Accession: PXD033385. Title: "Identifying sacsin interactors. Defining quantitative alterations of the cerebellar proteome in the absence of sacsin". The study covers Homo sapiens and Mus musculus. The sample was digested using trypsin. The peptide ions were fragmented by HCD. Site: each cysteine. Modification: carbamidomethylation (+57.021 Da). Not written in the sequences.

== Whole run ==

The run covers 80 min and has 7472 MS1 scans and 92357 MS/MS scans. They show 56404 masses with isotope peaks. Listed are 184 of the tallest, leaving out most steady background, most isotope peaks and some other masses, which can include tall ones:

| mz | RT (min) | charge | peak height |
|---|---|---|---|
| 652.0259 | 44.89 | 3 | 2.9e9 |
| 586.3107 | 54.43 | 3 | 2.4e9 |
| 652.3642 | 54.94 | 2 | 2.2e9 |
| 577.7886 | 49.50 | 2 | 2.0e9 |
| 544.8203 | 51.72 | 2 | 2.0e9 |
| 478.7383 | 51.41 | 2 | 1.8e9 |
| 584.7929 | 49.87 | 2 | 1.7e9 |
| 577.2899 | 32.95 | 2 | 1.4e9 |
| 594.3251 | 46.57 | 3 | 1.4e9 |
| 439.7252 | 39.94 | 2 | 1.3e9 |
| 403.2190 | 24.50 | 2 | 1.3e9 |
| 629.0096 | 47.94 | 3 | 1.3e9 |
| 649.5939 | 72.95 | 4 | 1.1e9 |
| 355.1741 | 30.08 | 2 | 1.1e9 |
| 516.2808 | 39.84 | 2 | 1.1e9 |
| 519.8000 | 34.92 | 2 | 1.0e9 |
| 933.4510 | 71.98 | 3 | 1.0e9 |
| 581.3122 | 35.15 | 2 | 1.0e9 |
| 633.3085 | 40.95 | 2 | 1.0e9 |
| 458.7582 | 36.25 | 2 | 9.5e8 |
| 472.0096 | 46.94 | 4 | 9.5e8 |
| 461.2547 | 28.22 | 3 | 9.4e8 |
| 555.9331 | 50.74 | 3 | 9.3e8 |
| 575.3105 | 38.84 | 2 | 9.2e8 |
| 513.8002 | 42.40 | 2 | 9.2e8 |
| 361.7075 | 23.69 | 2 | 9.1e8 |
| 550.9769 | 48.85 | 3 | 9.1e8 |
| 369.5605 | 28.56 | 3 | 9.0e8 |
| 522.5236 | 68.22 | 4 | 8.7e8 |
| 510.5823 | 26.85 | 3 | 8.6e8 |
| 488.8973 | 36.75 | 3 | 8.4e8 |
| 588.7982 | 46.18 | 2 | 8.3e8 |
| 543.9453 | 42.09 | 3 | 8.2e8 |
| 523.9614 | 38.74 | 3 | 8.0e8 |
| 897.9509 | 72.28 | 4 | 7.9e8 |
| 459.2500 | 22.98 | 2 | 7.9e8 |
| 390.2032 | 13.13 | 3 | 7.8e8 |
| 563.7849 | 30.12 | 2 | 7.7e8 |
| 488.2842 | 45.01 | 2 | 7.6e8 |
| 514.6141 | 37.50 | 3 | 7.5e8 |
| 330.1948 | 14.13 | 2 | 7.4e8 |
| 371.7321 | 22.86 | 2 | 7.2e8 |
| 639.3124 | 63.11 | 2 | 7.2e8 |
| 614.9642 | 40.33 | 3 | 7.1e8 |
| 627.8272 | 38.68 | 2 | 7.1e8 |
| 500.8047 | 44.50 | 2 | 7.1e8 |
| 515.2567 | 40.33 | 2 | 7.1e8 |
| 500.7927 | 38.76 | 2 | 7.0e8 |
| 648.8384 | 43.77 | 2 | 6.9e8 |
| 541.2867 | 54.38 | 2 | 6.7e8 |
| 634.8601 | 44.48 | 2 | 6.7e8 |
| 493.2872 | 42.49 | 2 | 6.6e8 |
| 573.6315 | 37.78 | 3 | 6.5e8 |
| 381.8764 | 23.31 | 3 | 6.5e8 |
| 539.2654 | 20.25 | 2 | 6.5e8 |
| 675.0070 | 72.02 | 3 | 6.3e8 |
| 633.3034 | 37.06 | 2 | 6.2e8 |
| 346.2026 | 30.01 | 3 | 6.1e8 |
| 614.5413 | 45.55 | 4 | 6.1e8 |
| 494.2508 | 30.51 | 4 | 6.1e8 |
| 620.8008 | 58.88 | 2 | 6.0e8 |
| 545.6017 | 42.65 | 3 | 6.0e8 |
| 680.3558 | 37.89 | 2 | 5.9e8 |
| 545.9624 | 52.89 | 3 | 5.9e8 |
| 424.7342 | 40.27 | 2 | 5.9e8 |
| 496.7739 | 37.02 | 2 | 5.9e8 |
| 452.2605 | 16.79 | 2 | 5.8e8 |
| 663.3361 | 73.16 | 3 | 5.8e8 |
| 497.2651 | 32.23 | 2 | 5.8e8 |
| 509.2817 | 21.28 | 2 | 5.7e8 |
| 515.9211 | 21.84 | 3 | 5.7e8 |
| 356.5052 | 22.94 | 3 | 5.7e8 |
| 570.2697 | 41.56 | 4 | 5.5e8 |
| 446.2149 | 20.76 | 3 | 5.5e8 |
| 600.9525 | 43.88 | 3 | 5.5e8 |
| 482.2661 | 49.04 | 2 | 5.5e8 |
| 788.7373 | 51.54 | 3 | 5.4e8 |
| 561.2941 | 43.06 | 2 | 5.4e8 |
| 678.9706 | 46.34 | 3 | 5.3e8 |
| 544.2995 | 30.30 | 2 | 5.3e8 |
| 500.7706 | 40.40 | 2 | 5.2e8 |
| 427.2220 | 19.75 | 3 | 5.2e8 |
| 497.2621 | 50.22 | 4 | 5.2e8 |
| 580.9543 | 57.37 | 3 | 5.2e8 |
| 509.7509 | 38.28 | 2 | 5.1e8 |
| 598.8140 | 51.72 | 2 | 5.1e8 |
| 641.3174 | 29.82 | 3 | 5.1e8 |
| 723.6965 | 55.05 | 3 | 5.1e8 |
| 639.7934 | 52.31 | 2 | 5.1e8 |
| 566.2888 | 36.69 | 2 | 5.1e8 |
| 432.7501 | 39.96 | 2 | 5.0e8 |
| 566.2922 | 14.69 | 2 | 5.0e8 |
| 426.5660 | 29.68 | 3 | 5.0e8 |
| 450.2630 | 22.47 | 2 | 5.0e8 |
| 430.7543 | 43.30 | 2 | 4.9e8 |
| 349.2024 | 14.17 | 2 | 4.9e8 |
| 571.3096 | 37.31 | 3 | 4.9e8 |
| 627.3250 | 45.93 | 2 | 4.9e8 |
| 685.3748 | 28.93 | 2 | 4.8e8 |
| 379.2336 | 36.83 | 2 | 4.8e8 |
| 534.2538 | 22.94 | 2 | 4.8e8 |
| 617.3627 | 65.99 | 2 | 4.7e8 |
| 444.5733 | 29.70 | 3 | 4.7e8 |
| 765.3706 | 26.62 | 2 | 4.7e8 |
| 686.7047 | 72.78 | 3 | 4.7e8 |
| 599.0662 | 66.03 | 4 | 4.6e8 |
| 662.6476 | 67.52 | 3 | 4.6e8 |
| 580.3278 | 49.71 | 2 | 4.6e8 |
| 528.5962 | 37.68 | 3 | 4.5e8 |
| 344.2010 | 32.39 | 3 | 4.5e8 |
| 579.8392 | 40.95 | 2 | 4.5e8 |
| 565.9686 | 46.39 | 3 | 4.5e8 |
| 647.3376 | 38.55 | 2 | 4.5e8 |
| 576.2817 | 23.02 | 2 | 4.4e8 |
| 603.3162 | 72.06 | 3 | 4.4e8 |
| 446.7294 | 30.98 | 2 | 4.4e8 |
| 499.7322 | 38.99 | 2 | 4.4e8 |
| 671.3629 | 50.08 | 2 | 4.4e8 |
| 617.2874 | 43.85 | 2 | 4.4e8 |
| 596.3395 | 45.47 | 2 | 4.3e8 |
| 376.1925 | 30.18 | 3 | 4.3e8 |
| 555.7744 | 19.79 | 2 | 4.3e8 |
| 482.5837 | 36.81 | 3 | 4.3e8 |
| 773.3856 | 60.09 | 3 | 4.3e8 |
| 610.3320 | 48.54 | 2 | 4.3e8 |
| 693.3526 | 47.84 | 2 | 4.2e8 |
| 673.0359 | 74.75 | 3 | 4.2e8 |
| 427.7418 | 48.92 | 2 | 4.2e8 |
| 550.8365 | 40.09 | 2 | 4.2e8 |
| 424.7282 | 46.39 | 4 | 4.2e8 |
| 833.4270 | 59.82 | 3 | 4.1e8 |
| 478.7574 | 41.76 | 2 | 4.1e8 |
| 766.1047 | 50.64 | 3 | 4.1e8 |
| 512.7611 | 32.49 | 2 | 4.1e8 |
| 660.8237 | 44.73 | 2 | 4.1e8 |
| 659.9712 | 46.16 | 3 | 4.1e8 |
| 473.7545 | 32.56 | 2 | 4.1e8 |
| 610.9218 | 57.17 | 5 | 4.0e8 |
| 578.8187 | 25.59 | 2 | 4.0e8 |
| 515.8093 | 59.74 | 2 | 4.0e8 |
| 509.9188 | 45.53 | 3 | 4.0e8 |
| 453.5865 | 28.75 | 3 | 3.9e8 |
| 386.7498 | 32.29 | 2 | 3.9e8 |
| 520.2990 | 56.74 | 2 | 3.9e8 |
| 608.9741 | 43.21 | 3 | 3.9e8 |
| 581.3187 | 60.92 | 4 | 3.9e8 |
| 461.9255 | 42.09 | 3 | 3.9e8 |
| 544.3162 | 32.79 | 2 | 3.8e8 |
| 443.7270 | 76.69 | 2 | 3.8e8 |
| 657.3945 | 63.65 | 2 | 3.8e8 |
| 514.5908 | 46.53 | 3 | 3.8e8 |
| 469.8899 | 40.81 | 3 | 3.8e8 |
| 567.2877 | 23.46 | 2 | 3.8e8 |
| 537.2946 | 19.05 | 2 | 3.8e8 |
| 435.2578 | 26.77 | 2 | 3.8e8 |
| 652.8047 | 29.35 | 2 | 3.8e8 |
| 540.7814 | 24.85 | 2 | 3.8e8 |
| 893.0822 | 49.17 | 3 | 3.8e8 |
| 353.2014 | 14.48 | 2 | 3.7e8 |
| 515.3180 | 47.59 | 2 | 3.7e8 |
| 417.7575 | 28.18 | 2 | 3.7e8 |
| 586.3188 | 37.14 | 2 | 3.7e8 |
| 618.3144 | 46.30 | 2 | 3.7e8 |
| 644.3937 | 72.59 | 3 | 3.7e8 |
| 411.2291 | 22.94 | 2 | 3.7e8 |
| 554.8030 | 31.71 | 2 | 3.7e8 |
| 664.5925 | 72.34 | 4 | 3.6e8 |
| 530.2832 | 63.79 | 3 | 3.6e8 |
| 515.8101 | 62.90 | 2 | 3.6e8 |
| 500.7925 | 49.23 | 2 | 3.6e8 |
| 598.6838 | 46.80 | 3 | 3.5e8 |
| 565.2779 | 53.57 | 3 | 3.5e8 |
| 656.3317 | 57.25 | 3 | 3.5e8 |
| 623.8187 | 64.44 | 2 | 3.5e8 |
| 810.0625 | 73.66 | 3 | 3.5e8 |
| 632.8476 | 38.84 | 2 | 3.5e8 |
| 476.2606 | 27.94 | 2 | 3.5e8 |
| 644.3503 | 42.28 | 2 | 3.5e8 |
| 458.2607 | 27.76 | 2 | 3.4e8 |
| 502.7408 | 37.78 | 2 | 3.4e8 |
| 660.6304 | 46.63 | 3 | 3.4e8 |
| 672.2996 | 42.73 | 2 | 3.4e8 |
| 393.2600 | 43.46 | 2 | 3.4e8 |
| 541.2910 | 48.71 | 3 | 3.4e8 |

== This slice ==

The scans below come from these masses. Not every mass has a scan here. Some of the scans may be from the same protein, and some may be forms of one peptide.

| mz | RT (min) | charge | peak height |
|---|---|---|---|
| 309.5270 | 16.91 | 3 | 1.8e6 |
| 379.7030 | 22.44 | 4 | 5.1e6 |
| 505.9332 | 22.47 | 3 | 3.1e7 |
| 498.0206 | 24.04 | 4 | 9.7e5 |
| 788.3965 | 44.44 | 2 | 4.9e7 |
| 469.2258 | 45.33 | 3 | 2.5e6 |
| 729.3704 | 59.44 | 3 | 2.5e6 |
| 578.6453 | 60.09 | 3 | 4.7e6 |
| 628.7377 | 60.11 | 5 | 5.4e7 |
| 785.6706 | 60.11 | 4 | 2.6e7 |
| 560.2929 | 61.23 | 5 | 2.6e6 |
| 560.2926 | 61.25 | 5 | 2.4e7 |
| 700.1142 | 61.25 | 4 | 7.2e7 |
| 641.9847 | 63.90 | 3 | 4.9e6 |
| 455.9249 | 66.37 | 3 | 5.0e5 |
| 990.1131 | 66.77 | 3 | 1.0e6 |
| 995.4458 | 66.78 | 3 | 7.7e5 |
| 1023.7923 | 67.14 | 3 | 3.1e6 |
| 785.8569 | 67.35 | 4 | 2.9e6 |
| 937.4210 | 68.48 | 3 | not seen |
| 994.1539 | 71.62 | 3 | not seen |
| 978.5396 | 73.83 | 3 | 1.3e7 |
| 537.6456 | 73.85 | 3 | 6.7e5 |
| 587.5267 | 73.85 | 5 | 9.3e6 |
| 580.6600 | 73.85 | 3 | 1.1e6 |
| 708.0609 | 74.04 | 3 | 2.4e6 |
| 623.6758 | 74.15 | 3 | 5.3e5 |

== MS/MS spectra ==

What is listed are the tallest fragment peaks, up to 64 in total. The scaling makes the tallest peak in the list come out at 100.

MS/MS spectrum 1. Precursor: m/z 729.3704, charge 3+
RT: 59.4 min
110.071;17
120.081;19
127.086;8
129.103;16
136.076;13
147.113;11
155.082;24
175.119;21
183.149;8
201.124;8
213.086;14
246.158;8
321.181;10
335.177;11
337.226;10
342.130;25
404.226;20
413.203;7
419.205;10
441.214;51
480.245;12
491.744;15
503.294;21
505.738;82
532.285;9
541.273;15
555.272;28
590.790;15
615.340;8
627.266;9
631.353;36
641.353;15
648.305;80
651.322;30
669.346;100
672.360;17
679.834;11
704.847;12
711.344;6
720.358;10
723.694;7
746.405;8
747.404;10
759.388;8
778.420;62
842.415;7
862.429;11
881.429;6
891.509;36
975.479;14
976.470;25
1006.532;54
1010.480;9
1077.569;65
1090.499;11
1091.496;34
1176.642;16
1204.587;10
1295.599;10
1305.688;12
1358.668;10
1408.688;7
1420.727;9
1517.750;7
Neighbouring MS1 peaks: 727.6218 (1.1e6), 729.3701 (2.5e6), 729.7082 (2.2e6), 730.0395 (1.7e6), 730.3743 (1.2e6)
Candidate peptides:
- FRDLHPDEVADLFQVTQR (secure)
From: Bis(5'-adenosyl)-triphosphatase (Fhit, O89106)
Marked peaks: 175.119 -> y1, 404.226 -> y3, 503.294 -> y4, 631.353 -> y5, 778.420 -> y6, 891.509 -> y7, 1006.532 -> y8, 1077.569 -> y9, 1176.642 -> y10, 1305.688 -> y11, 1420.727 -> y12, 1517.750 -> y13, 759.388 -> y13²⁺, 419.205 -> b3, 532.285 -> b4, 669.346 -> b5, 335.177 -> b5²⁺, 881.429 -> b7, 441.214 -> b7²⁺, 1010.480 -> b8, 505.738 -> b8²⁺, 555.272 -> b9²⁺, 590.790 -> b10²⁺, 1295.599 -> b11, 648.305 -> b11²⁺, 1408.688 -> b12, 704.847 -> b12²⁺, 842.415 -> b14²⁺, 641.353 -> a5, 723.694 -> prec-NH3³⁺, 201.124 -> int(VT), 213.086 -> int(PD), 342.130 -> int(PDE), 627.266 -> int(PDEVAD), 110.071 -> H immonium, 120.081 -> F immonium

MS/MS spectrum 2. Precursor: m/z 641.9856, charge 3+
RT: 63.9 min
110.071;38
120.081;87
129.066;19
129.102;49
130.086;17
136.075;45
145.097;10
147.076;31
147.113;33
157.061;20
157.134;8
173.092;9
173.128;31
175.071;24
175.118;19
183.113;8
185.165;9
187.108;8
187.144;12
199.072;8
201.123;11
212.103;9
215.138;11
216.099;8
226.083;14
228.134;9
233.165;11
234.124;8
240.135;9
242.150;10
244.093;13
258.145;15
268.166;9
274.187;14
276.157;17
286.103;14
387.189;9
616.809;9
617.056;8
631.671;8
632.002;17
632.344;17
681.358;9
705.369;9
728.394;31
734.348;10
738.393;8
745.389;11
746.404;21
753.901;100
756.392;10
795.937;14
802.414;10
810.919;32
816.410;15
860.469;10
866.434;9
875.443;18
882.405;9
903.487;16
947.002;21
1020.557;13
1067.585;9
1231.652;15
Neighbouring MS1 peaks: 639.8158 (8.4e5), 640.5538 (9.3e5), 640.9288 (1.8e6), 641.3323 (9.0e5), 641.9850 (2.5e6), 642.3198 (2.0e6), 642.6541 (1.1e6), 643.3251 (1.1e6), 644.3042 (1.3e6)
Candidate peptides:
- SSENPNEVFRFLVEEK (probable)
From: Ubiquitin carboxyl-terminal hydrolase 5 (Usp5, P56399)
Marked peaks: 147.113 -> y1, 276.157 -> y2, 1067.585 -> y8, 705.369 -> y11²⁺, 753.901 -> y12²⁺, 810.919 -> y13²⁺, 875.443 -> y14²⁺, 175.071 -> b2, 129.102 -> y1-H2O, 130.086 -> y1-NH3, 258.145 -> y2-H2O, 387.189 -> y3-H2O, 746.404 -> y6-H2O, 903.487 -> y7-NH3, 745.389 -> y12-NH3²⁺, 802.414 -> y13-NH3²⁺, 866.434 -> y14-H2O²⁺, 157.061 -> b2-H2O, 286.103 -> b3-H2O, 147.076 -> a2, 212.103 -> int(NP), 216.099 -> int(EN-CO), 226.083 -> int(EN-H2O), 244.093 -> int(EN), 120.081 -> F immonium

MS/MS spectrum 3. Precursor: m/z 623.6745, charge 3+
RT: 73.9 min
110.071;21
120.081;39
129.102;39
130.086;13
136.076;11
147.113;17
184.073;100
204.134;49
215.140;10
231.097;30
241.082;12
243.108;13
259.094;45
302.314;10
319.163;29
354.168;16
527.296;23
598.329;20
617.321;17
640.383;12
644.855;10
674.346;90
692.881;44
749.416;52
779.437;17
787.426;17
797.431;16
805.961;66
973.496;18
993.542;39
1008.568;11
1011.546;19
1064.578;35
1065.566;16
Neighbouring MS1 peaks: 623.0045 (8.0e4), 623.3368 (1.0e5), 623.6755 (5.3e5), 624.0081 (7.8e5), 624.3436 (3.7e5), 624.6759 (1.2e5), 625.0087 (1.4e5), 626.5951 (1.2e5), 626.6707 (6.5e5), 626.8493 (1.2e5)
Candidate peptides:
- EELLGRVVDALGNAIDGK (secure)
From: ATP synthase F(1) complex subunit alpha, mitochondrial (Atp5f1a, Q03265)
Marked peaks: 147.113 -> y1, 204.134 -> y2, 319.163 -> y3, 617.321 -> y6, 674.346 -> y7, 787.426 -> y8, 973.496 -> y10, 692.881 -> y14²⁺, 749.416 -> y15²⁺, 805.961 -> y16²⁺, 259.094 -> b2, 1011.546 -> b9, 598.329 -> b11²⁺, 129.102 -> y1-H2O, 130.086 -> y1-NH3, 241.082 -> b2-H2O, 354.168 -> b3-H2O, 779.437 -> b7-H2O, 993.542 -> b9-H2O, 1064.578 -> b10-H2O, 1065.566 -> b10-NH3, 231.097 -> a2, 243.108 -> int(GNA)

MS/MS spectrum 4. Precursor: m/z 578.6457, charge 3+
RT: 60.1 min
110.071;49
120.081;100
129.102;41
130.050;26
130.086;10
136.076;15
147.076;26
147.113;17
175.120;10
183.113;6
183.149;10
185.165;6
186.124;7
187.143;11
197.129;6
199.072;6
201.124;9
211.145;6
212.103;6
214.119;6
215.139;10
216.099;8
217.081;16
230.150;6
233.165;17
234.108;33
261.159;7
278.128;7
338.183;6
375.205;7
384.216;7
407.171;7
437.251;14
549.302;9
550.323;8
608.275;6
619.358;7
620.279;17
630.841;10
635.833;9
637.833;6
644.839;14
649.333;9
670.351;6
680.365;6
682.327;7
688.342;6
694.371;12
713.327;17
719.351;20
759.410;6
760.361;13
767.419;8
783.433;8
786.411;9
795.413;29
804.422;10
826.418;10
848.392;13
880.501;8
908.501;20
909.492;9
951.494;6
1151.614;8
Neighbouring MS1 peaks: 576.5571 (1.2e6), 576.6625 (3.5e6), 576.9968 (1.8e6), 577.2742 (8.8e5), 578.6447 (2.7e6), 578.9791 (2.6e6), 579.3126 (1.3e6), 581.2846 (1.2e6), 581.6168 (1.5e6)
Candidate peptides:
- ITKFENAFLSHVISQ (secure)
From: ATP synthase F(1) complex subunit alpha, mitochondrial (Atp5f1a, Q03265)
Marked peaks: 147.076 -> y1, 234.108 -> y2, 670.351 -> y6, 783.433 -> y7, 215.139 -> b2, 804.422 -> b7, 951.494 -> b8, 1151.614 -> b10, 644.839 -> b11²⁺, 694.371 -> b12²⁺, 130.050 -> y1-NH3, 216.099 -> y2-H2O, 217.081 -> y2-NH3, 197.129 -> b2-H2O, 786.411 -> b7-H2O, 635.833 -> b11-H2O²⁺, 187.143 -> a2, 183.113 -> int(LS-H2O), 201.124 -> int(LS), 230.150 -> int(TK), 233.165 -> int(FL-CO), 261.159 -> int(FL), 338.183 -> int(LSH), 437.251 -> int(LSHV), 110.071 -> H immonium, 120.081 -> F immonium

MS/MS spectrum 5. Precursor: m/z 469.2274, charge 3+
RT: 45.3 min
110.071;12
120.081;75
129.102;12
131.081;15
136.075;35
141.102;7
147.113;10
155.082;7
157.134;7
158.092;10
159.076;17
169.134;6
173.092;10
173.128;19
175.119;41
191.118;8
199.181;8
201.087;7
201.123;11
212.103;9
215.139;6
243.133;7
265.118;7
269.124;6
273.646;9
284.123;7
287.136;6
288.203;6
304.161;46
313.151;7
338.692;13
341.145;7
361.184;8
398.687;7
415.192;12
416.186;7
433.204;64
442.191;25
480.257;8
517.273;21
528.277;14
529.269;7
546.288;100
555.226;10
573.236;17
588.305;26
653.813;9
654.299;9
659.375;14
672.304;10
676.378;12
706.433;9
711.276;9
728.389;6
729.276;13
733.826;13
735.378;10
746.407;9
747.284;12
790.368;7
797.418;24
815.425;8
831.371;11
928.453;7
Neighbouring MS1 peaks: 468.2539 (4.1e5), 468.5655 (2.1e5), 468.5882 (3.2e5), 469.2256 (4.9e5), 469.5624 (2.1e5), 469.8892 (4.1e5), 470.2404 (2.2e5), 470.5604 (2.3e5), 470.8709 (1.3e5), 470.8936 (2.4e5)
Candidate peptides:
- TGTAEMS(-18.01)SILEER (outside chance)
- TGT(-18.01)AEMSSILEER (outside chance)
- TGTAEMSS(-18.01)ILEER (outside chance)
- TGTAE(-18.01)MSSILEER (outside chance)
The site of the modification is ambiguous.
From: ATP synthase F(1) complex subunit alpha, mitochondrial (Atp5f1a, Q03265)
Marked peaks, taking the likeliest candidate: 175.119 -> y1, 304.161 -> y2, 433.204 -> y3, 546.288 -> y4, 273.646 -> y4²⁺, 659.375 -> y5, 746.407 -> y6, 815.425 -> y7, 159.076 -> b2, 158.092 -> y1-NH3, 287.136 -> y2-NH3, 415.192 -> y3-H2O, 528.277 -> y4-H2O, 728.389 -> y6-H2O, 797.418 -> y7-H2O, 928.453 -> y8-H2O, 313.151 -> b4-H2O, 442.191 -> b5-H2O, 573.236 -> b6-H2O, 131.081 -> a2, 155.082 -> int(TA-H2O), 173.092 -> int(TA), 173.128 -> int(SI-CO), 201.087 -> int(AE), 201.123 -> int(SI), 215.139 -> int(LE-CO), 243.133 -> int(LE)

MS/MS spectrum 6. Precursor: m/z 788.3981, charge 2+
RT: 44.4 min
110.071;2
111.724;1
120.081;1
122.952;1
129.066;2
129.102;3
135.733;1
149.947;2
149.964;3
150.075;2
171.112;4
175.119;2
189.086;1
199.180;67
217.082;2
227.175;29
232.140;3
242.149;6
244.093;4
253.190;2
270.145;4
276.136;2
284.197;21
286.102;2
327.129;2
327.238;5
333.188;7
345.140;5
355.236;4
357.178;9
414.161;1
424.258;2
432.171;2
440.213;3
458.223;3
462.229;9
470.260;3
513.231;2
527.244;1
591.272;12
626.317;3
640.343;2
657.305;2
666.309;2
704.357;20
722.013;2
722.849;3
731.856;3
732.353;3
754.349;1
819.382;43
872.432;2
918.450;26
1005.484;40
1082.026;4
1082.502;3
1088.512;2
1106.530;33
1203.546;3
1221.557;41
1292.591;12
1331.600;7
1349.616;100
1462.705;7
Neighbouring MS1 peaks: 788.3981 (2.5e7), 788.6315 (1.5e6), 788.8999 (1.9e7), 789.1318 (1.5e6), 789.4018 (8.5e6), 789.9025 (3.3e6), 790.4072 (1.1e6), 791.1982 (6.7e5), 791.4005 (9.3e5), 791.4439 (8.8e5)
Candidate peptides:
- ILGADTSVDLEETGR (secure)
From: ATP synthase F(1) complex subunit alpha, mitochondrial (Atp5f1a, Q03265)
Marked peaks: 175.119 -> y1, 232.140 -> y2, 333.188 -> y3, 462.229 -> y4, 591.272 -> y5, 704.357 -> y6, 819.382 -> y7, 918.450 -> y8, 1005.484 -> y9, 1106.530 -> y10, 1221.557 -> y11, 1292.591 -> y12, 1349.616 -> y13, 1462.705 -> y14, 731.856 -> y14²⁺, 227.175 -> b2, 284.197 -> b3, 355.236 -> b4, 470.260 -> b5, 872.432 -> b9, 1088.512 -> y10-H2O, 1203.546 -> y11-H2O, 1331.600 -> y13-H2O, 666.309 -> y13-H2O²⁺, 722.849 -> y14-H2O²⁺, 199.180 -> a2, 327.238 -> a4, 129.066 -> int(GA), 171.112 -> int(LG), 189.086 -> int(TS), 217.082 -> int(DT), 242.149 -> int(LGA), 244.093 -> int(GAD), 345.140 -> int(GADT), 357.178 -> int(LGAD), 732.353 -> y14²⁺ 13C

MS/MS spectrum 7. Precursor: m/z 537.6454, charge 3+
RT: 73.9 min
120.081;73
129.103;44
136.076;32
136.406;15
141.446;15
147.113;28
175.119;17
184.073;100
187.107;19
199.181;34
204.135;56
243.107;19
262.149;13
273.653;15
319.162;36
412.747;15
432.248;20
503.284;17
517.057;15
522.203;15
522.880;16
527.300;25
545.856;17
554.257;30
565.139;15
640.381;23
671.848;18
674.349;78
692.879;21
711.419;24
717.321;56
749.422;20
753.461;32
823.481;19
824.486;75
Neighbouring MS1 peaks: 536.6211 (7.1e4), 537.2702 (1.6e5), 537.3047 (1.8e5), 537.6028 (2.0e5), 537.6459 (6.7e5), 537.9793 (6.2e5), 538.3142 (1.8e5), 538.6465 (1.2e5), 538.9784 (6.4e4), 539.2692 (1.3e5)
Compared with scan 3, this peptide measures about 258.09 Da lighter. Recurring here: that scan's y1, y2, y3, y7, y14²⁺ and y15²⁺. Shifted by that mass: that scan's b9 to 753.461 (b7 here).
Candidate peptides:
- LLGRVVDALGNAIDGK (secure)
From: ATP synthase F(1) complex subunit alpha, mitochondrial (Atp5f1a, Q03265)
Marked peaks: 147.113 -> y1, 204.135 -> y2, 319.162 -> y3, 432.248 -> y4, 503.284 -> y5, 674.349 -> y7, 692.879 -> y14²⁺, 749.422 -> y15²⁺, 753.461 -> b7, 412.747 -> b8²⁺, 129.103 -> y1-H2O, 187.107 -> y2-NH3, 199.181 -> a2, 243.107 -> int(GNA)

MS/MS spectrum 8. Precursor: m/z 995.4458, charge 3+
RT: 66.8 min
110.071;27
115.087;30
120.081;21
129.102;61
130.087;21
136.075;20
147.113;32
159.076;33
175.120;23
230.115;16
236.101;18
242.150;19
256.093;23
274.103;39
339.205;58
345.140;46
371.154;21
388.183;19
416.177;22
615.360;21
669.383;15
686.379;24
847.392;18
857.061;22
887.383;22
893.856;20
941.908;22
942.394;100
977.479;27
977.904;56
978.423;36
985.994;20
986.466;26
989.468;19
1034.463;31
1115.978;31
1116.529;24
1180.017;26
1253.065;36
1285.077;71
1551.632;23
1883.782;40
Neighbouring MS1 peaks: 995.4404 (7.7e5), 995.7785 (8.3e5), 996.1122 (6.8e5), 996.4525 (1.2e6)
Candidate peptides:
- ASDAAPLQYLAPYSGCSM(+15.99)GEYFRDNGK (probable)
From: ATP synthase F(1) complex subunit alpha, mitochondrial (Atp5f1a, Q03265)
Marked peaks: 147.113 -> y1, 893.856 -> y15²⁺, 1883.782 -> y16, 942.394 -> y16²⁺, 977.904 -> y17²⁺, 1034.463 -> y18²⁺, 1115.978 -> y19²⁺, 1180.017 -> y20²⁺, 1285.077 -> y22²⁺, 159.076 -> b2, 274.103 -> b3, 345.140 -> b4, 416.177 -> b5, 129.102 -> y1-H2O, 130.087 -> y1-NH3, 256.093 -> b3-H2O, 388.183 -> a5, 242.150 -> int(LQ), 339.205 -> int(PLQ), 120.081 -> F immonium, 136.075 -> Y immonium

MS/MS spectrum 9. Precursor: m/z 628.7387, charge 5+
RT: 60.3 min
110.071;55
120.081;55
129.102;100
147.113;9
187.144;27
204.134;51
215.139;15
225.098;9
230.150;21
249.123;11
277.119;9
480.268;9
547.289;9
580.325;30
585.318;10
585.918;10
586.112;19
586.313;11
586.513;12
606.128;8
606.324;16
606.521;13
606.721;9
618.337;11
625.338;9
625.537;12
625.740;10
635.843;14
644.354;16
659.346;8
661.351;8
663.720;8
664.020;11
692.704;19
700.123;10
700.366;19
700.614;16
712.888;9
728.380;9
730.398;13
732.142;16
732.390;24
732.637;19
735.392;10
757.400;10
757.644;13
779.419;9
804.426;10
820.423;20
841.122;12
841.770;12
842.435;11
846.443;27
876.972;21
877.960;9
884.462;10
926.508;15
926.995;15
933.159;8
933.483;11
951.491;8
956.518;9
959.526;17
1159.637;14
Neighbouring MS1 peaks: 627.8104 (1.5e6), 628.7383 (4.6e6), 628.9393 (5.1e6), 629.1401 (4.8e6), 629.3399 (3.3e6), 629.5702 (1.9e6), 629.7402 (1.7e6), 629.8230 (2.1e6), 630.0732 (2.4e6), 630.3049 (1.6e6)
Compared with scan 4, this peptide measures about 1405.74 Da heavier. The two peak together, so the shorter may have broken off the longer in the ion source. The peaks in common include scan 4's b2, b7 and b8.
Candidate peptides:
- ITKFENAFLSHVISQHQSLLGNIRSDGK (secure)
From: ATP synthase F(1) complex subunit alpha, mitochondrial (Atp5f1a, Q03265)
Marked peaks: 147.113 -> y1, 204.134 -> y2, 846.443 -> y8, 959.526 -> y9, 480.268 -> y9²⁺, 1159.637 -> y11, 580.325 -> y11²⁺, 644.354 -> y12²⁺, 712.888 -> y13²⁺, 820.423 -> y15²⁺, 547.289 -> y15³⁺, 876.972 -> y16²⁺, 926.508 -> y17²⁺, 692.704 -> y19³⁺, 730.398 -> y20³⁺, 779.419 -> y21³⁺, 841.122 -> y23³⁺, 933.159 -> y25³⁺, 215.139 -> b2, 804.426 -> b7, 951.491 -> b8, 926.995 -> b16²⁺, 129.102 -> y1-H2O, 933.483 -> b8-H2O, 187.144 -> a2, 625.338 -> prec-NH3⁵⁺, 225.098 -> int(SH), 230.150 -> int(TK), 249.123 -> int(FE-CO), 277.119 -> int(FE), 110.071 -> H immonium, 120.081 -> F immonium, 625.537 -> prec-NH3⁵⁺ 13C, 625.740 -> prec-NH3⁵⁺ 13C2

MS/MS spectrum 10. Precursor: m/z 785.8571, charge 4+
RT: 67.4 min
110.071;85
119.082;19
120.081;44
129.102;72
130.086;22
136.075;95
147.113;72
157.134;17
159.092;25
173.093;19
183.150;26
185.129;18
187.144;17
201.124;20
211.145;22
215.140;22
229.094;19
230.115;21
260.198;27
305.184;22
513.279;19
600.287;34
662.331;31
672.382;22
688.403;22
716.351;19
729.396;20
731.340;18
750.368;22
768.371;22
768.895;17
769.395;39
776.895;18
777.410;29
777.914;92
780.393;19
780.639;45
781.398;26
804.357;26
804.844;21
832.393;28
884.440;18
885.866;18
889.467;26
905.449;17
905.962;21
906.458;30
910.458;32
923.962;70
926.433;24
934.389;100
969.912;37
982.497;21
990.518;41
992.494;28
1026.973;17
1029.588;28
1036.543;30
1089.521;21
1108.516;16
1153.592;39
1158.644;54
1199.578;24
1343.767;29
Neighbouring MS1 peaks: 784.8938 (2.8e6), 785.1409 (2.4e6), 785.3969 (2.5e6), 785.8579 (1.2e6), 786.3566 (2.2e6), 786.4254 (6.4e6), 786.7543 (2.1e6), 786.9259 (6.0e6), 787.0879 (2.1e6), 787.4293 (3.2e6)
Candidate peptides:
- ATASDAAPLQYLAPYSGCSMGEYFRDNGK (uncertain)
From: ATP synthase F(1) complex subunit alpha, mitochondrial (Atp5f1a, Q03265), if the peptide is right
Marked peaks: 147.113 -> y1, 885.866 -> y15²⁺, 934.389 -> y16²⁺, 969.912 -> y17²⁺, 173.093 -> b2, 1089.521 -> b11, 129.102 -> y1-H2O, 130.086 -> y1-NH3, 780.393 -> b9-H2O, 120.081 -> F immonium, 136.075 -> Y immonium

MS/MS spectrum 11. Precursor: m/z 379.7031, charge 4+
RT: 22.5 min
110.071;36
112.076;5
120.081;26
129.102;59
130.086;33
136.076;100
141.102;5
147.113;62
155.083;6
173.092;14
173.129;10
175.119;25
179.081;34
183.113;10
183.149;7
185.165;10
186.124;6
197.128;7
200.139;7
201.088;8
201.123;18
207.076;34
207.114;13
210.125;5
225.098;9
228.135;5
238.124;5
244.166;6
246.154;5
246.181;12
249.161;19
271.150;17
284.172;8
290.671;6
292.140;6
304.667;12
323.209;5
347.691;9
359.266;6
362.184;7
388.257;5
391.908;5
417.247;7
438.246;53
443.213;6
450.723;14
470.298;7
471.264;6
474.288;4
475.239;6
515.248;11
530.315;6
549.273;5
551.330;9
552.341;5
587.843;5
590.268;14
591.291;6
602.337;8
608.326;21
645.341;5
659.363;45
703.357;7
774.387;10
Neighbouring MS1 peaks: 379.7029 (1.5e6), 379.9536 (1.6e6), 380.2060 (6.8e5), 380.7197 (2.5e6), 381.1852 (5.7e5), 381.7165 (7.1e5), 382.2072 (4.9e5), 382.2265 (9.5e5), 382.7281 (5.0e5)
Candidate peptides:
- RNISHYEEQLVK (secure)
From: cAMP-dependent protein kinase type II-alpha regulatory subunit (Prkar2a, P12367)
Marked peaks: 147.113 -> y1, 246.181 -> y2, 359.266 -> y3, 244.166 -> y4²⁺, 271.150 -> b2, 471.264 -> b4, 608.326 -> b5, 304.667 -> b5²⁺, 450.723 -> b7²⁺, 129.102 -> y1-H2O, 130.086 -> y1-NH3, 470.298 -> y4-NH3, 110.071 -> H immonium, 136.076 -> Y immonium

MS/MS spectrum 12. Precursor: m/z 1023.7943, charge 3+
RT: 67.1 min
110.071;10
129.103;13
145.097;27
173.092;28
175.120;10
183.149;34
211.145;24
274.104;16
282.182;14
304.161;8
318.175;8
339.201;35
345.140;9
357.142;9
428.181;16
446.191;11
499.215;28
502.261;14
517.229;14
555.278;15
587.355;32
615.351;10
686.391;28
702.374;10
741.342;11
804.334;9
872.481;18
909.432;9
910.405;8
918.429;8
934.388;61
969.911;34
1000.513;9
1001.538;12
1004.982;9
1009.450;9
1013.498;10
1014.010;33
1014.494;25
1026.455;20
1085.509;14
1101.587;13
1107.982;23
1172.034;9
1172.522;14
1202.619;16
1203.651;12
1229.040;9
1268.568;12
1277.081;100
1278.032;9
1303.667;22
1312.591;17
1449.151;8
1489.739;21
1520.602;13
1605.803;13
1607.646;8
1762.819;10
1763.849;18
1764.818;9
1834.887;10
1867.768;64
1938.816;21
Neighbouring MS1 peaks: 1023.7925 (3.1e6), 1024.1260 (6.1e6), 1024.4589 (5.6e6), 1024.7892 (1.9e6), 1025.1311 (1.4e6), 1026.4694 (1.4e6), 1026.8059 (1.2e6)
Candidate peptides:
- TASDAAPLQYLAPYSGCSMGEYFRDNGK (probable)
From: ATP synthase F(1) complex subunit alpha, mitochondrial (Atp5f1a, Q03265)
Marked peaks: 318.175 -> y3, 1085.509 -> y9, 1520.602 -> y13, 1607.646 -> y14, 804.334 -> y14²⁺, 1867.768 -> y16, 934.388 -> y16²⁺, 1938.816 -> y17, 969.911 -> y17²⁺, 1026.455 -> y18²⁺, 1107.982 -> y19²⁺, 1172.034 -> y20²⁺, 1277.081 -> y22²⁺, 1312.591 -> y23²⁺, 1449.151 -> y26²⁺, 173.092 -> b2, 446.191 -> b5, 517.229 -> b6, 1202.619 -> b12, 129.103 -> y1-H2O, 1268.568 -> y22-NH3²⁺, 357.142 -> b4-H2O, 428.181 -> b5-H2O, 499.215 -> b6-H2O, 145.097 -> a2, 183.149 -> int(PL-CO), 211.145 -> int(PL), 274.104 -> int(ASD), 282.182 -> int(APL), 339.201 -> int(PLQ), 345.140 -> int(ASDA), 615.351 -> int(PLQYL), 686.391 -> int(PLQYLA)

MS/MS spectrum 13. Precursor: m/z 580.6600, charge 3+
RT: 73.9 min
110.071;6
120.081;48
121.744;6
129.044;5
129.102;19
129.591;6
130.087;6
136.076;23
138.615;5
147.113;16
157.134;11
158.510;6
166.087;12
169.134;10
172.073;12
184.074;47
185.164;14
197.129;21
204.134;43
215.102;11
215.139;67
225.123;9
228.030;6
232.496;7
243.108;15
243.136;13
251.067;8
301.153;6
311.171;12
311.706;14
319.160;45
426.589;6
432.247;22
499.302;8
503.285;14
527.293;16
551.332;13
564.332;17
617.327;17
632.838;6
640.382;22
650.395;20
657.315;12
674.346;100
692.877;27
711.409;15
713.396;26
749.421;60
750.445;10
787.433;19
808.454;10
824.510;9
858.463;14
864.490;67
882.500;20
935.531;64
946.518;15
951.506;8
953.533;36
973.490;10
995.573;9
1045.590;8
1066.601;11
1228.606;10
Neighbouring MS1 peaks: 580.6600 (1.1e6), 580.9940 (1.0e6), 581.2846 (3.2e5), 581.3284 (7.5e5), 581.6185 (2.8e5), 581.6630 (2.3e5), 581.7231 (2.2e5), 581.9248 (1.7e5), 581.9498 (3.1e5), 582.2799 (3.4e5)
Relative to scan 3, the neutral mass is about 129.04 Da lighter. The peaks in common include scan 3's y2, y3, y6, y7, y8, y10, y14²⁺ and y15²⁺. Moved by the same mass: scan 3's b9 to 882.500 (b8 here).
Candidate peptides:
- ELLGRVVDALGNAIDGK (secure)
From: ATP synthase F(1) complex subunit alpha, mitochondrial (Atp5f1a, Q03265)
Marked peaks: 147.113 -> y1, 204.134 -> y2, 319.160 -> y3, 432.247 -> y4, 503.285 -> y5, 617.327 -> y6, 674.346 -> y7, 787.433 -> y8, 858.463 -> y9, 973.490 -> y10, 692.877 -> y14²⁺, 749.421 -> y15²⁺, 243.136 -> b2, 882.500 -> b8, 953.533 -> b9, 711.409 -> b14²⁺, 129.102 -> y1-H2O, 130.087 -> y1-NH3, 301.153 -> y3-H2O, 657.315 -> y7-NH3, 225.123 -> b2-H2O, 551.332 -> b5-H2O, 650.395 -> b6-H2O, 750.445 -> b7-NH3, 864.490 -> b8-H2O, 935.531 -> b9-H2O, 215.139 -> a2, 172.073 -> int(GN), 215.102 -> int(VD), 243.108 -> int(GNA)

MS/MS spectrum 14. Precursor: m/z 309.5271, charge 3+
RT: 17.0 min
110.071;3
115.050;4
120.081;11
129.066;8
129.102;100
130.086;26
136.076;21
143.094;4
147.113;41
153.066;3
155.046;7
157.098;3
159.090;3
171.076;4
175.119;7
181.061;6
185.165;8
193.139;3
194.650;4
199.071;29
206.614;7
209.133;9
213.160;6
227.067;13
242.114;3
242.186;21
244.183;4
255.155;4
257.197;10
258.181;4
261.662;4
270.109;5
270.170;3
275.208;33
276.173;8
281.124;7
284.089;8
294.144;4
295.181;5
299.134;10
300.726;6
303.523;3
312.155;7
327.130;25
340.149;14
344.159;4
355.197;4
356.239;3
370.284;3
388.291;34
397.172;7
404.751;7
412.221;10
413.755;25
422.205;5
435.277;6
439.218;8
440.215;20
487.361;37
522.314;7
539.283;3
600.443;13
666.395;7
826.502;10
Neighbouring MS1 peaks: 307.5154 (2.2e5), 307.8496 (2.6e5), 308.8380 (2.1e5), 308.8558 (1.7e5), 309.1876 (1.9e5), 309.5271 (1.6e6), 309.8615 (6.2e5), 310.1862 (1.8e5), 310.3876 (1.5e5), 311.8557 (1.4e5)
Candidate peptides:
- (-17.03)-QSLQVLKK (secure)
From: Probable E3 ubiquitin-protein ligase HERC6 (HERC6, Q8IVU3, Homo sapiens)
Marked peaks: 147.113 -> y1, 275.208 -> y2, 388.291 -> y3, 194.650 -> y3²⁺, 487.361 -> y4, 244.183 -> y4²⁺, 199.071 -> b2, 312.155 -> b3, 440.215 -> b4, 539.283 -> b5, 129.102 -> y1-H2O, 130.086 -> y1-NH3, 257.197 -> y2-H2O, 258.181 -> y2-NH3, 370.284 -> y3-H2O, 356.239 -> y6-NH3²⁺, 181.061 -> b2-H2O, 294.144 -> b3-H2O, 422.205 -> b4-H2O, 171.076 -> a2, 412.221 -> a4, 303.523 -> prec-H2O³⁺

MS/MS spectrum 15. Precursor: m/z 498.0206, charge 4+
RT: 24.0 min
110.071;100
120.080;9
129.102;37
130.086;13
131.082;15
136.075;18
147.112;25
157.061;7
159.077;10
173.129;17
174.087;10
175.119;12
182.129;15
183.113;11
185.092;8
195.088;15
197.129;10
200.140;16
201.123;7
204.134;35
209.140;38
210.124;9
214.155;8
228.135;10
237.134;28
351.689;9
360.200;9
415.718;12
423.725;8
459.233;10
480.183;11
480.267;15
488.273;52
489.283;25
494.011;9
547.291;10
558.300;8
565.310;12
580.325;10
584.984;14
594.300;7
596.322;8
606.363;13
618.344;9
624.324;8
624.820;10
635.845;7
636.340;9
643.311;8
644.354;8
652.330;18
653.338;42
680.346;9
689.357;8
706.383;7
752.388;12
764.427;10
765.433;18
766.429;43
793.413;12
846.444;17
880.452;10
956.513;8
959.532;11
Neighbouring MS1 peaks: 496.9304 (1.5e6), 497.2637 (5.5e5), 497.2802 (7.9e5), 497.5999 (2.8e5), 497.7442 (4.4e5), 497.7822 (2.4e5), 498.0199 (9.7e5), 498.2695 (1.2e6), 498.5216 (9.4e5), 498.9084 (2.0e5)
Against scan 9, this peptide measures about 1150.60 Da lighter. The peaks in common include that scan's y1, y2, y8, y9, y9²⁺, y11²⁺, y12²⁺ and y15³⁺. Moved by the same mass, divided by the ion's charge: scan 9's b16²⁺ to 351.689 (b6²⁺ here).
Candidate peptides:
- HVISQHQSLLGNIRSDGK (secure)
From: ATP synthase F(1) complex subunit alpha, mitochondrial (Atp5f1a, Q03265)
Marked peaks: 147.112 -> y1, 204.134 -> y2, 846.444 -> y8, 423.725 -> y8²⁺, 959.532 -> y9, 480.267 -> y9²⁺, 580.325 -> y11²⁺, 644.354 -> y12²⁺, 547.291 -> y15³⁺, 584.984 -> y16³⁺, 237.134 -> b2, 565.310 -> b5, 351.689 -> b6²⁺, 415.718 -> b7²⁺, 459.233 -> b8²⁺, 129.102 -> y1-H2O, 130.086 -> y1-NH3, 195.088 -> y4-NH3²⁺, 635.845 -> y12-NH3²⁺, 210.124 -> b4-H2O²⁺, 209.140 -> a2, 173.129 -> int(IS-CO), 183.113 -> int(IS-H2O), 200.140 -> int(NI-CO), 201.123 -> int(IS), 228.135 -> int(NI), 110.071 -> H immonium, 636.340 -> y12-NH3²⁺ 13C

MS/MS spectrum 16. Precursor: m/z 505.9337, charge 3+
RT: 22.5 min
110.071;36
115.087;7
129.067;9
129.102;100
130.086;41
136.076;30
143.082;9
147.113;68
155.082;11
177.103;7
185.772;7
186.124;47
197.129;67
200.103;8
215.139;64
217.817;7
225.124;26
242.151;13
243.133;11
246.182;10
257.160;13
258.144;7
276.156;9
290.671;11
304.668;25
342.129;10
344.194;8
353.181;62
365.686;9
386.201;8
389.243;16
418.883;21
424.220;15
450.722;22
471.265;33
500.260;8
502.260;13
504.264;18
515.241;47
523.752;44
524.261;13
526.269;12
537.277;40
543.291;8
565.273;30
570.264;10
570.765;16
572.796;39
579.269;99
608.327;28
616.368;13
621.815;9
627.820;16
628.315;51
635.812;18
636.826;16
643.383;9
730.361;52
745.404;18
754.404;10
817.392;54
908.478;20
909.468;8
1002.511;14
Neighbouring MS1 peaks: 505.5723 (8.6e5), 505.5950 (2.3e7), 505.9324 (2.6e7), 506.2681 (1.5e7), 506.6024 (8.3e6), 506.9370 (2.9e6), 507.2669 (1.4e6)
The same neutral mass as scan 11, in a different charge state and at about the same time. The peaks in common include that scan's b4, b5, b5²⁺, b7²⁺, y1 and y2.
Candidate peptides:
- RNISHYEEQLVK (secure)
From: cAMP-dependent protein kinase type II-alpha regulatory subunit (Prkar2a, P12367)
Marked peaks: 147.113 -> y1, 246.182 -> y2, 616.368 -> y5, 745.404 -> y6, 908.478 -> y7, 471.265 -> b4, 608.327 -> b5, 304.668 -> b5²⁺, 386.201 -> b6²⁺, 450.722 -> b7²⁺, 515.241 -> b8²⁺, 579.269 -> b9²⁺, 635.812 -> b10²⁺, 129.102 -> y1-H2O, 130.086 -> y1-NH3, 570.264 -> b9-H2O²⁺, 570.765 -> b9-NH3²⁺, 500.260 -> prec-NH3³⁺, 110.071 -> H immonium, 136.076 -> Y immonium
Probable co-eluting peptide: ELQAAGKSPEDLEK, 3+, precursor 505.60. Ions: 243.133 -> b2, 276.156 -> y2, 389.243 -> y3, 504.264 -> y4, 730.361 -> y6, 817.392 -> y7, 1002.511 -> y9

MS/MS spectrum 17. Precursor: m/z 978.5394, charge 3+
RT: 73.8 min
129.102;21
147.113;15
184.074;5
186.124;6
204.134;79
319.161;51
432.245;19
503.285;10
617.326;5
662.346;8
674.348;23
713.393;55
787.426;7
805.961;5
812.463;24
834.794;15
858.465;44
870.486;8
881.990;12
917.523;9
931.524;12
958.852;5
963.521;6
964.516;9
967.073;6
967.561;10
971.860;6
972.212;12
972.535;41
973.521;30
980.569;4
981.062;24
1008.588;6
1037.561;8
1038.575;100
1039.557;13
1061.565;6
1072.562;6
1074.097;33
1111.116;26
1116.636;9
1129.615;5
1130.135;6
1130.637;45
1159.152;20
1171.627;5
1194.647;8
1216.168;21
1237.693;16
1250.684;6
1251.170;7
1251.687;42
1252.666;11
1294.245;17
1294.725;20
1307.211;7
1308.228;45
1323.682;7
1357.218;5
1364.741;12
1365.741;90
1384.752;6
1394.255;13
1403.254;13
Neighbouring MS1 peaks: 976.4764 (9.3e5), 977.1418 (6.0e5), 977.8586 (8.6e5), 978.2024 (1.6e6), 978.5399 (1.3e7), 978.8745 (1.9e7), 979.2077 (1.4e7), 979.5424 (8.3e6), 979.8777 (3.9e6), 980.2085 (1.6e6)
Compared with scan 3, the neutral mass is about 1064.59 Da heavier. Recurring here: scan 3's y1, y2, y3, y6, y7, y8 and y16²⁺. Moved by the same mass, divided by the ion's charge: scan 3's b2 to 1323.682 (b13 here), b11²⁺ to 1130.637 (b22²⁺ here).
Candidate peptides:
- RTGAIVDVPVGEELLGRVVDALGNAIDGK (secure)
From: ATP synthase F(1) complex subunit alpha, mitochondrial (Atp5f1a, Q03265)
Marked peaks: 147.113 -> y1, 204.134 -> y2, 319.161 -> y3, 432.245 -> y4, 503.285 -> y5, 617.326 -> y6, 674.348 -> y7, 787.426 -> y8, 858.465 -> y9, 1072.562 -> y11, 1171.627 -> y12, 1384.752 -> y14, 805.961 -> y16²⁺, 870.486 -> y17²⁺, 963.521 -> y19²⁺, 1111.116 -> y22²⁺, 713.393 -> b7, 812.463 -> b8, 1008.588 -> b10, 1194.647 -> b12, 1323.682 -> b13, 662.346 -> b13²⁺, 881.990 -> b17²⁺, 931.524 -> b18²⁺, 981.062 -> b19²⁺, 1038.575 -> b20²⁺, 1074.097 -> b21²⁺, 1130.637 -> b22²⁺, 1159.152 -> b23²⁺, 1216.168 -> b24²⁺, 1251.687 -> b25²⁺, 1308.228 -> b26²⁺, 1365.741 -> b27²⁺, 1394.255 -> b28²⁺, 129.102 -> y1-H2O, 186.124 -> y2-H2O, 1357.218 -> b27-NH3²⁺, 972.535 -> prec-H2O³⁺

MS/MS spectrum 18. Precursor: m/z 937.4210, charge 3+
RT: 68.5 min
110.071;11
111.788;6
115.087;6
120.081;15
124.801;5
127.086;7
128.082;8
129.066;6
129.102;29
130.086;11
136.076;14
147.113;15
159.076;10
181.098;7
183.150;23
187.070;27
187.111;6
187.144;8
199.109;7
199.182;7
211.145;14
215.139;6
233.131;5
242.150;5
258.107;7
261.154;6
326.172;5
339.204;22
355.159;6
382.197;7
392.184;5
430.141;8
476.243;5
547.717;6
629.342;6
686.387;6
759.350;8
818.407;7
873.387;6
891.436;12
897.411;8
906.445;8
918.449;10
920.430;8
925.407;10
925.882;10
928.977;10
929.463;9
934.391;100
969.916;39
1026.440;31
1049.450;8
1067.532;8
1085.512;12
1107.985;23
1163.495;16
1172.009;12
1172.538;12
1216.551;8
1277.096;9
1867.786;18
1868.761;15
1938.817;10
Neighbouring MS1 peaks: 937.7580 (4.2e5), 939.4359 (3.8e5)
Against scan 12, the neutral mass is about 259.12 Da lighter. Shared peaks include that scan's y16, y16²⁺, y17, y17²⁺, y18²⁺, y19²⁺, y20²⁺ and y22²⁺. Moved by the same mass: scan 12's b5 to 187.070 (b2 here), b6 to 258.107 (b3 here).
Candidate peptides:
- DAAPLQYLAPYSGCSMGEYFRDNGK (probable)
From: ATP synthase F(1) complex subunit alpha, mitochondrial (Atp5f1a, Q03265)
Marked peaks: 147.113 -> y1, 1085.512 -> y9, 1216.551 -> y10, 1867.786 -> y16, 934.391 -> y16²⁺, 1938.817 -> y17, 969.916 -> y17²⁺, 1026.440 -> y18²⁺, 1107.985 -> y19²⁺, 1172.009 -> y20²⁺, 1277.096 -> y22²⁺, 187.070 -> b2, 258.107 -> b3, 355.159 -> b4, 129.102 -> y1-H2O, 130.086 -> y1-NH3, 187.111 -> y2-NH3, 925.882 -> y16-NH3²⁺, 1163.495 -> y20-NH3²⁺, 159.076 -> a2, 183.150 -> int(PL-CO), 211.145 -> int(PL), 242.150 -> int(LQ), 339.204 -> int(PLQ), 686.387 -> int(PLQYLA), 120.081 -> F immonium, 136.076 -> Y immonium

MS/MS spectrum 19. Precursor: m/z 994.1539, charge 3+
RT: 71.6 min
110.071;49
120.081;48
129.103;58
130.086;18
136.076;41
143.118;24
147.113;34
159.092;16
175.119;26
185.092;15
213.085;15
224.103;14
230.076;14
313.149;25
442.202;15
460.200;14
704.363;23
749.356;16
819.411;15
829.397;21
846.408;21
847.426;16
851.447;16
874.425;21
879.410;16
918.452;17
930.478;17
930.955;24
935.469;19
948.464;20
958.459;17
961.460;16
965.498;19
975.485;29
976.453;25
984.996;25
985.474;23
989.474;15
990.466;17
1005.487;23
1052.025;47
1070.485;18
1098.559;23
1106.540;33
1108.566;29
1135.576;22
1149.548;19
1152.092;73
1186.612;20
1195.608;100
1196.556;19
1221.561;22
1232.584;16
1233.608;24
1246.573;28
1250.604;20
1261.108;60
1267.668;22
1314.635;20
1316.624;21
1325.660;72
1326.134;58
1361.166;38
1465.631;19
Compared with scan 6, the neutral mass is about 1404.66 Da heavier. Recurring here: scan 6's y1, y6, y8, y9, y10 and y11.
Candidate peptides:
- TGTAEMSSILEERILGADTSVDLEETGR (secure)
From: ATP synthase F(1) complex subunit alpha, mitochondrial (Atp5f1a, Q03265)
Marked peaks: 175.119 -> y1, 704.363 -> y6, 918.452 -> y8, 1005.487 -> y9, 1106.540 -> y10, 1221.561 -> y11, 930.955 -> y17²⁺, 1052.025 -> y19²⁺, 1108.566 -> y20²⁺, 1152.092 -> y21²⁺, 1261.108 -> y23²⁺, 1325.660 -> y24²⁺, 1361.166 -> y25²⁺, 460.200 -> b5, 1195.608 -> b23²⁺, 1186.612 -> y22-H2O²⁺, 1316.624 -> y24-H2O²⁺, 313.149 -> b4-H2O

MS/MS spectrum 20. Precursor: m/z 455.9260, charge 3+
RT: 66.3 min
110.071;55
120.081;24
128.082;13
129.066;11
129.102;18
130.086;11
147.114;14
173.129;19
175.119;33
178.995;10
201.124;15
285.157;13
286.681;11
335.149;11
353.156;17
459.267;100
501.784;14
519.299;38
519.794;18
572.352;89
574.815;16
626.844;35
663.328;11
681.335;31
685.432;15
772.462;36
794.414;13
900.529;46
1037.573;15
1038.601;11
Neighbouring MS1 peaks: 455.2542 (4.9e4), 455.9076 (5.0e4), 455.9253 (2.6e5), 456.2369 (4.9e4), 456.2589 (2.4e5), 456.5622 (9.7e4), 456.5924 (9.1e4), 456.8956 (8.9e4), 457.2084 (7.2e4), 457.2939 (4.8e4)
Candidate peptides:
- ISQHQSLLGNIR (secure)
From: ATP synthase F(1) complex subunit alpha, mitochondrial (Atp5f1a, Q03265)
Marked peaks: 175.119 -> y1, 459.267 -> y4, 572.352 -> y5, 286.681 -> y5²⁺, 685.432 -> y6, 772.462 -> y7, 900.529 -> y8, 1037.573 -> y9, 519.299 -> y9²⁺, 626.844 -> y11²⁺, 201.124 -> b2, 681.335 -> b6, 794.414 -> b7, 574.815 -> y10-NH3²⁺, 663.328 -> b6-H2O, 173.129 -> a2, 285.157 -> int(LGN), 335.149 -> int(SQH-H2O), 353.156 -> int(SQH), 110.071 -> H immonium

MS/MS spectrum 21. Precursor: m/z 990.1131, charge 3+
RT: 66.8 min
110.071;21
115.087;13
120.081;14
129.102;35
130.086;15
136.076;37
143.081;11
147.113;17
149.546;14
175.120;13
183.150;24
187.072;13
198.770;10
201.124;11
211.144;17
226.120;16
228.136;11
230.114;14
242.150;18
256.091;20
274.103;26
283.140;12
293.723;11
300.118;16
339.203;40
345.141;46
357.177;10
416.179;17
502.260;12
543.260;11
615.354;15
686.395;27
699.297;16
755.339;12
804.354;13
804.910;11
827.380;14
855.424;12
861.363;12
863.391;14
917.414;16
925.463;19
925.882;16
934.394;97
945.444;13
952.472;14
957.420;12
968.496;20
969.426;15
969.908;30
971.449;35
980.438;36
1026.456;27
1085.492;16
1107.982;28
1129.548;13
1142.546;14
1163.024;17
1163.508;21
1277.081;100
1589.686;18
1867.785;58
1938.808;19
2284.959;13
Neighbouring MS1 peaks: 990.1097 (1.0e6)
Relative to scan 8, the neutral mass is about 16.00 Da lighter. Recurring here: scan 8's b3, b4, b5 and y1. Shifted by that mass, divided by the ion's charge: that scan's y16 to 1867.785, y16²⁺ to 934.394, y17²⁺ to 969.908, y18²⁺ to 1026.456, y19²⁺ to 1107.982.
Candidate peptides:
- ASDAAPLQYLAPYSGCSMGEYFRDNGK (probable)
From: ATP synthase F(1) complex subunit alpha, mitochondrial (Atp5f1a, Q03265)
Marked peaks: 147.113 -> y1, 1085.492 -> y9, 543.260 -> y9²⁺, 1867.785 -> y16, 934.394 -> y16²⁺, 1938.808 -> y17, 969.908 -> y17²⁺, 1026.456 -> y18²⁺, 1107.982 -> y19²⁺, 1277.081 -> y22²⁺, 274.103 -> b3, 345.141 -> b4, 416.179 -> b5, 129.102 -> y1-H2O, 130.086 -> y1-NH3, 925.882 -> y16-NH3²⁺, 1163.024 -> y20-H2O²⁺, 1163.508 -> y20-NH3²⁺, 256.091 -> b3-H2O, 115.087 -> int(AA-CO), 143.081 -> int(AA), 183.150 -> int(PL-CO), 187.072 -> int(DA), 211.144 -> int(PL), 242.150 -> int(LQ), 339.203 -> int(PLQ), 615.354 -> int(PLQYL), 120.081 -> F immonium, 136.076 -> Y immonium

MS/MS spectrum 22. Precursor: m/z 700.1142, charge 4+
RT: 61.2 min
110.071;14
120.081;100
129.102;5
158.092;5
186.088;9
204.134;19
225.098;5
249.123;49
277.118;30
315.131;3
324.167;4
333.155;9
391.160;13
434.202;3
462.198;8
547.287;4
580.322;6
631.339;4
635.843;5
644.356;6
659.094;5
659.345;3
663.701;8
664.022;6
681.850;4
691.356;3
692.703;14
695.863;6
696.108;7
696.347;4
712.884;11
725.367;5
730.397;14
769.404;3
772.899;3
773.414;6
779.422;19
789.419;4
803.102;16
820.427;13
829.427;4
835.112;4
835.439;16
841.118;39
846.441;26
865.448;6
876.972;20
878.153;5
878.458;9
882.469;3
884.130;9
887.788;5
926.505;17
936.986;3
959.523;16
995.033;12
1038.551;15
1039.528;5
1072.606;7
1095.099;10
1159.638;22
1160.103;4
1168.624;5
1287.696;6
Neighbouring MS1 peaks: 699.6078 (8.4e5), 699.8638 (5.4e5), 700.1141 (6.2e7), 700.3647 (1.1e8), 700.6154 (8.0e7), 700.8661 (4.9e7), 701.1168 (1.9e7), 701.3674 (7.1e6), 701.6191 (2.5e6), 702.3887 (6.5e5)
Compared with scan 9, this peptide measures about 342.23 Da lighter. Recurring here: that scan's y15²⁺, y15³⁺, y16²⁺, y17²⁺, y19³⁺, y20³⁺, y21³⁺ and y23³⁺. Moved by the same mass: that scan's b7 to 462.198 (b4 here).
Candidate peptides:
- FENAFLSHVISQHQSLLGNIRSDGK (secure)
From: ATP synthase F(1) complex subunit alpha, mitochondrial (Atp5f1a, Q03265)
Marked peaks: 204.134 -> y2, 789.419 -> y7, 846.441 -> y8, 959.523 -> y9, 1072.606 -> y10, 1159.638 -> y11, 580.322 -> y11²⁺, 1287.696 -> y12, 644.356 -> y12²⁺, 712.884 -> y13²⁺, 820.427 -> y15²⁺, 547.287 -> y15³⁺, 876.972 -> y16²⁺, 926.505 -> y17²⁺, 995.033 -> y18²⁺, 1038.551 -> y19²⁺, 692.703 -> y19³⁺, 1095.099 -> y20²⁺, 730.397 -> y20³⁺, 1168.624 -> y21²⁺, 779.422 -> y21³⁺, 803.102 -> y22³⁺, 841.118 -> y23³⁺, 884.130 -> y24³⁺, 277.118 -> b2, 391.160 -> b3, 462.198 -> b4, 865.448 -> b23³⁺, 129.102 -> y1-H2O, 635.843 -> y12-NH3²⁺, 1160.103 -> y21-NH3²⁺, 249.123 -> a2, 434.202 -> a4, 695.863 -> prec-NH3⁴⁺, 158.092 -> int(NA-CO), 186.088 -> int(NA), 225.098 -> int(SH), 315.131 -> int(ENA), 324.167 -> int(SHV), 333.155 -> int(NAF), 110.071 -> H immonium, 120.081 -> F immonium, 696.108 -> prec-NH3⁴⁺ 13C

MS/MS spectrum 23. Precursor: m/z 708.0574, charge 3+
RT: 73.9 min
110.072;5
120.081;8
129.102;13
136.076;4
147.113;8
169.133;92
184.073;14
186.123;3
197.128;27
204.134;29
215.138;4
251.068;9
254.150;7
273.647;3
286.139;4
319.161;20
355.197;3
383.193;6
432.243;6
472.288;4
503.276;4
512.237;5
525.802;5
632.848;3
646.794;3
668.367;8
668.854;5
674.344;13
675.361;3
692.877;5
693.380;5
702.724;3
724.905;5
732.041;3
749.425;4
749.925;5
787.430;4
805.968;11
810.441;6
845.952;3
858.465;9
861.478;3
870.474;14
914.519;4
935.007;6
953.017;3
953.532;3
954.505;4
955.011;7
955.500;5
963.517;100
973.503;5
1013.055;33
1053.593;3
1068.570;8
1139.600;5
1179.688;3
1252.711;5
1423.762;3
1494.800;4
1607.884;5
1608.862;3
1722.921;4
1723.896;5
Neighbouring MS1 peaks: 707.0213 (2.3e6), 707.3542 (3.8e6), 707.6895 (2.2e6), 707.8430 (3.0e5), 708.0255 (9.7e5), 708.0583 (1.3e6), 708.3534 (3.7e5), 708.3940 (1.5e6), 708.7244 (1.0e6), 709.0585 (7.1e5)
Compared with scan 3, the neutral mass is about 253.15 Da heavier. Shared peaks include that scan's y2, y3, y7, y8, y10, y14²⁺, y15²⁺ and y16²⁺. Moved by the same mass, divided by the ion's charge: that scan's b2 to 512.237 (b5 here), b11²⁺ to 724.905 (b14²⁺ here).
Candidate peptides:
- PVGEELLGRVVDALGNAIDGK (secure)
From: ATP synthase F(1) complex subunit alpha, mitochondrial (Atp5f1a, Q03265)
Marked peaks: 147.113 -> y1, 204.134 -> y2, 319.161 -> y3, 432.243 -> y4, 503.276 -> y5, 674.344 -> y7, 787.430 -> y8, 858.465 -> y9, 973.503 -> y10, 692.877 -> y14²⁺, 749.425 -> y15²⁺, 805.968 -> y16²⁺, 870.474 -> y17²⁺, 935.007 -> y18²⁺, 963.517 -> y19²⁺, 1013.055 -> y20²⁺, 197.128 -> b2, 254.150 -> b3, 383.193 -> b4, 512.237 -> b5, 525.802 -> b10²⁺, 632.848 -> b12²⁺, 668.367 -> b13²⁺, 724.905 -> b14²⁺, 810.441 -> b16²⁺, 845.952 -> b17²⁺, 129.102 -> y1-H2O, 186.123 -> y2-H2O, 1722.921 -> y17-NH3, 861.478 -> y17-H2O²⁺, 954.505 -> y19-H2O²⁺, 955.011 -> y19-NH3²⁺, 169.133 -> a2, 355.197 -> a4, 286.139 -> int(VGE), 693.380 -> y14²⁺ 13C, 749.925 -> y15²⁺ 13C

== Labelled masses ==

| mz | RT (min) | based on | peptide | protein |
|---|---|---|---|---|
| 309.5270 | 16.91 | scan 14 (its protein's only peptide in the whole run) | (-17.03)-QSLQVLKK | HERC6 (rests on one peptide) |
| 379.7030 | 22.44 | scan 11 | RNISHYEEQLVK | Prkar2a |
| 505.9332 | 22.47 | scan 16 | RNISHYEEQLVK | Prkar2a |
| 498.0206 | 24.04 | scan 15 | HVISQHQSLLGNIRSDGK | Atp5f1a |
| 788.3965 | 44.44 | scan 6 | ILGADTSVDLEETGR | Atp5f1a |
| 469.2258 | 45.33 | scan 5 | TGTAEMS(-18.01)SILEER (site uncertain) | Atp5f1a |
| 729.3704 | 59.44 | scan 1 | FRDLHPDEVADLFQVTQR | Fhit |
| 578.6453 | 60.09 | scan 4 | ITKFENAFLSHVISQ | Atp5f1a |
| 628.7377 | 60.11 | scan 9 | ITKFENAFLSHVISQHQSLLGNIRSDGK | Atp5f1a |
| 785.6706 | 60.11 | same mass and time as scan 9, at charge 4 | ITKFENAFLSHVISQHQSLLGNIRSDGK | Atp5f1a |
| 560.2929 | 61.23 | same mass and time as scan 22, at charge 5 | FENAFLSHVISQHQSLLGNIRSDGK | Atp5f1a |
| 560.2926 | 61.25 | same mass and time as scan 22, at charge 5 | FENAFLSHVISQHQSLLGNIRSDGK | Atp5f1a |
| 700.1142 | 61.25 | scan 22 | FENAFLSHVISQHQSLLGNIRSDGK | Atp5f1a |
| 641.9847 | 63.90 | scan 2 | SSENPNEVFRFLVEEK | Usp5 |
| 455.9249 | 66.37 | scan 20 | ISQHQSLLGNIR | Atp5f1a |
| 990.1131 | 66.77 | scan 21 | ASDAAPLQYLAPYSGCSMGEYFRDNGK | Atp5f1a |
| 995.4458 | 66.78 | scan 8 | ASDAAPLQYLAPYSGCSM(+15.99)GEYFRDNGK | Atp5f1a |
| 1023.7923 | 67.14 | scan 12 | TASDAAPLQYLAPYSGCSMGEYFRDNGK | Atp5f1a |
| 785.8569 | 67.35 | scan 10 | ATASDAAPLQYLAPYSGCSMGEYFRDNGK (uncertain) | Atp5f1a, if the peptide is right |
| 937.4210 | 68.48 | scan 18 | DAAPLQYLAPYSGCSMGEYFRDNGK | Atp5f1a |
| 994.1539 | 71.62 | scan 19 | TGTAEMSSILEERILGADTSVDLEETGR | Atp5f1a |
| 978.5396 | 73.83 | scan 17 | RTGAIVDVPVGEELLGRVVDALGNAIDGK | Atp5f1a |
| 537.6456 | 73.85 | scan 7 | LLGRVVDALGNAIDGK | Atp5f1a |
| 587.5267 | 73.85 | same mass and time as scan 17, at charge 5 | RTGAIVDVPVGEELLGRVVDALGNAIDGK | Atp5f1a |
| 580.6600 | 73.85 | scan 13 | ELLGRVVDALGNAIDGK | Atp5f1a |
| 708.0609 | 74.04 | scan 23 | PVGEELLGRVVDALGNAIDGK | Atp5f1a |
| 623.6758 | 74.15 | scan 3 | EELLGRVVDALGNAIDGK | Atp5f1a |

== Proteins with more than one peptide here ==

- Scans 3, 4, 5, 6, 7, 8, 9, 12, 13, 15, 17, 18, 19, 20, 21, 22 and 23: 16 peptides of ATP synthase F(1) complex subunit alpha, mitochondrial (Atp5f1a, Q03265). These scans cover residues 46-73, 133-161, 278-305 and 504-531 of its 553 residues. Scan 10 may belong here too.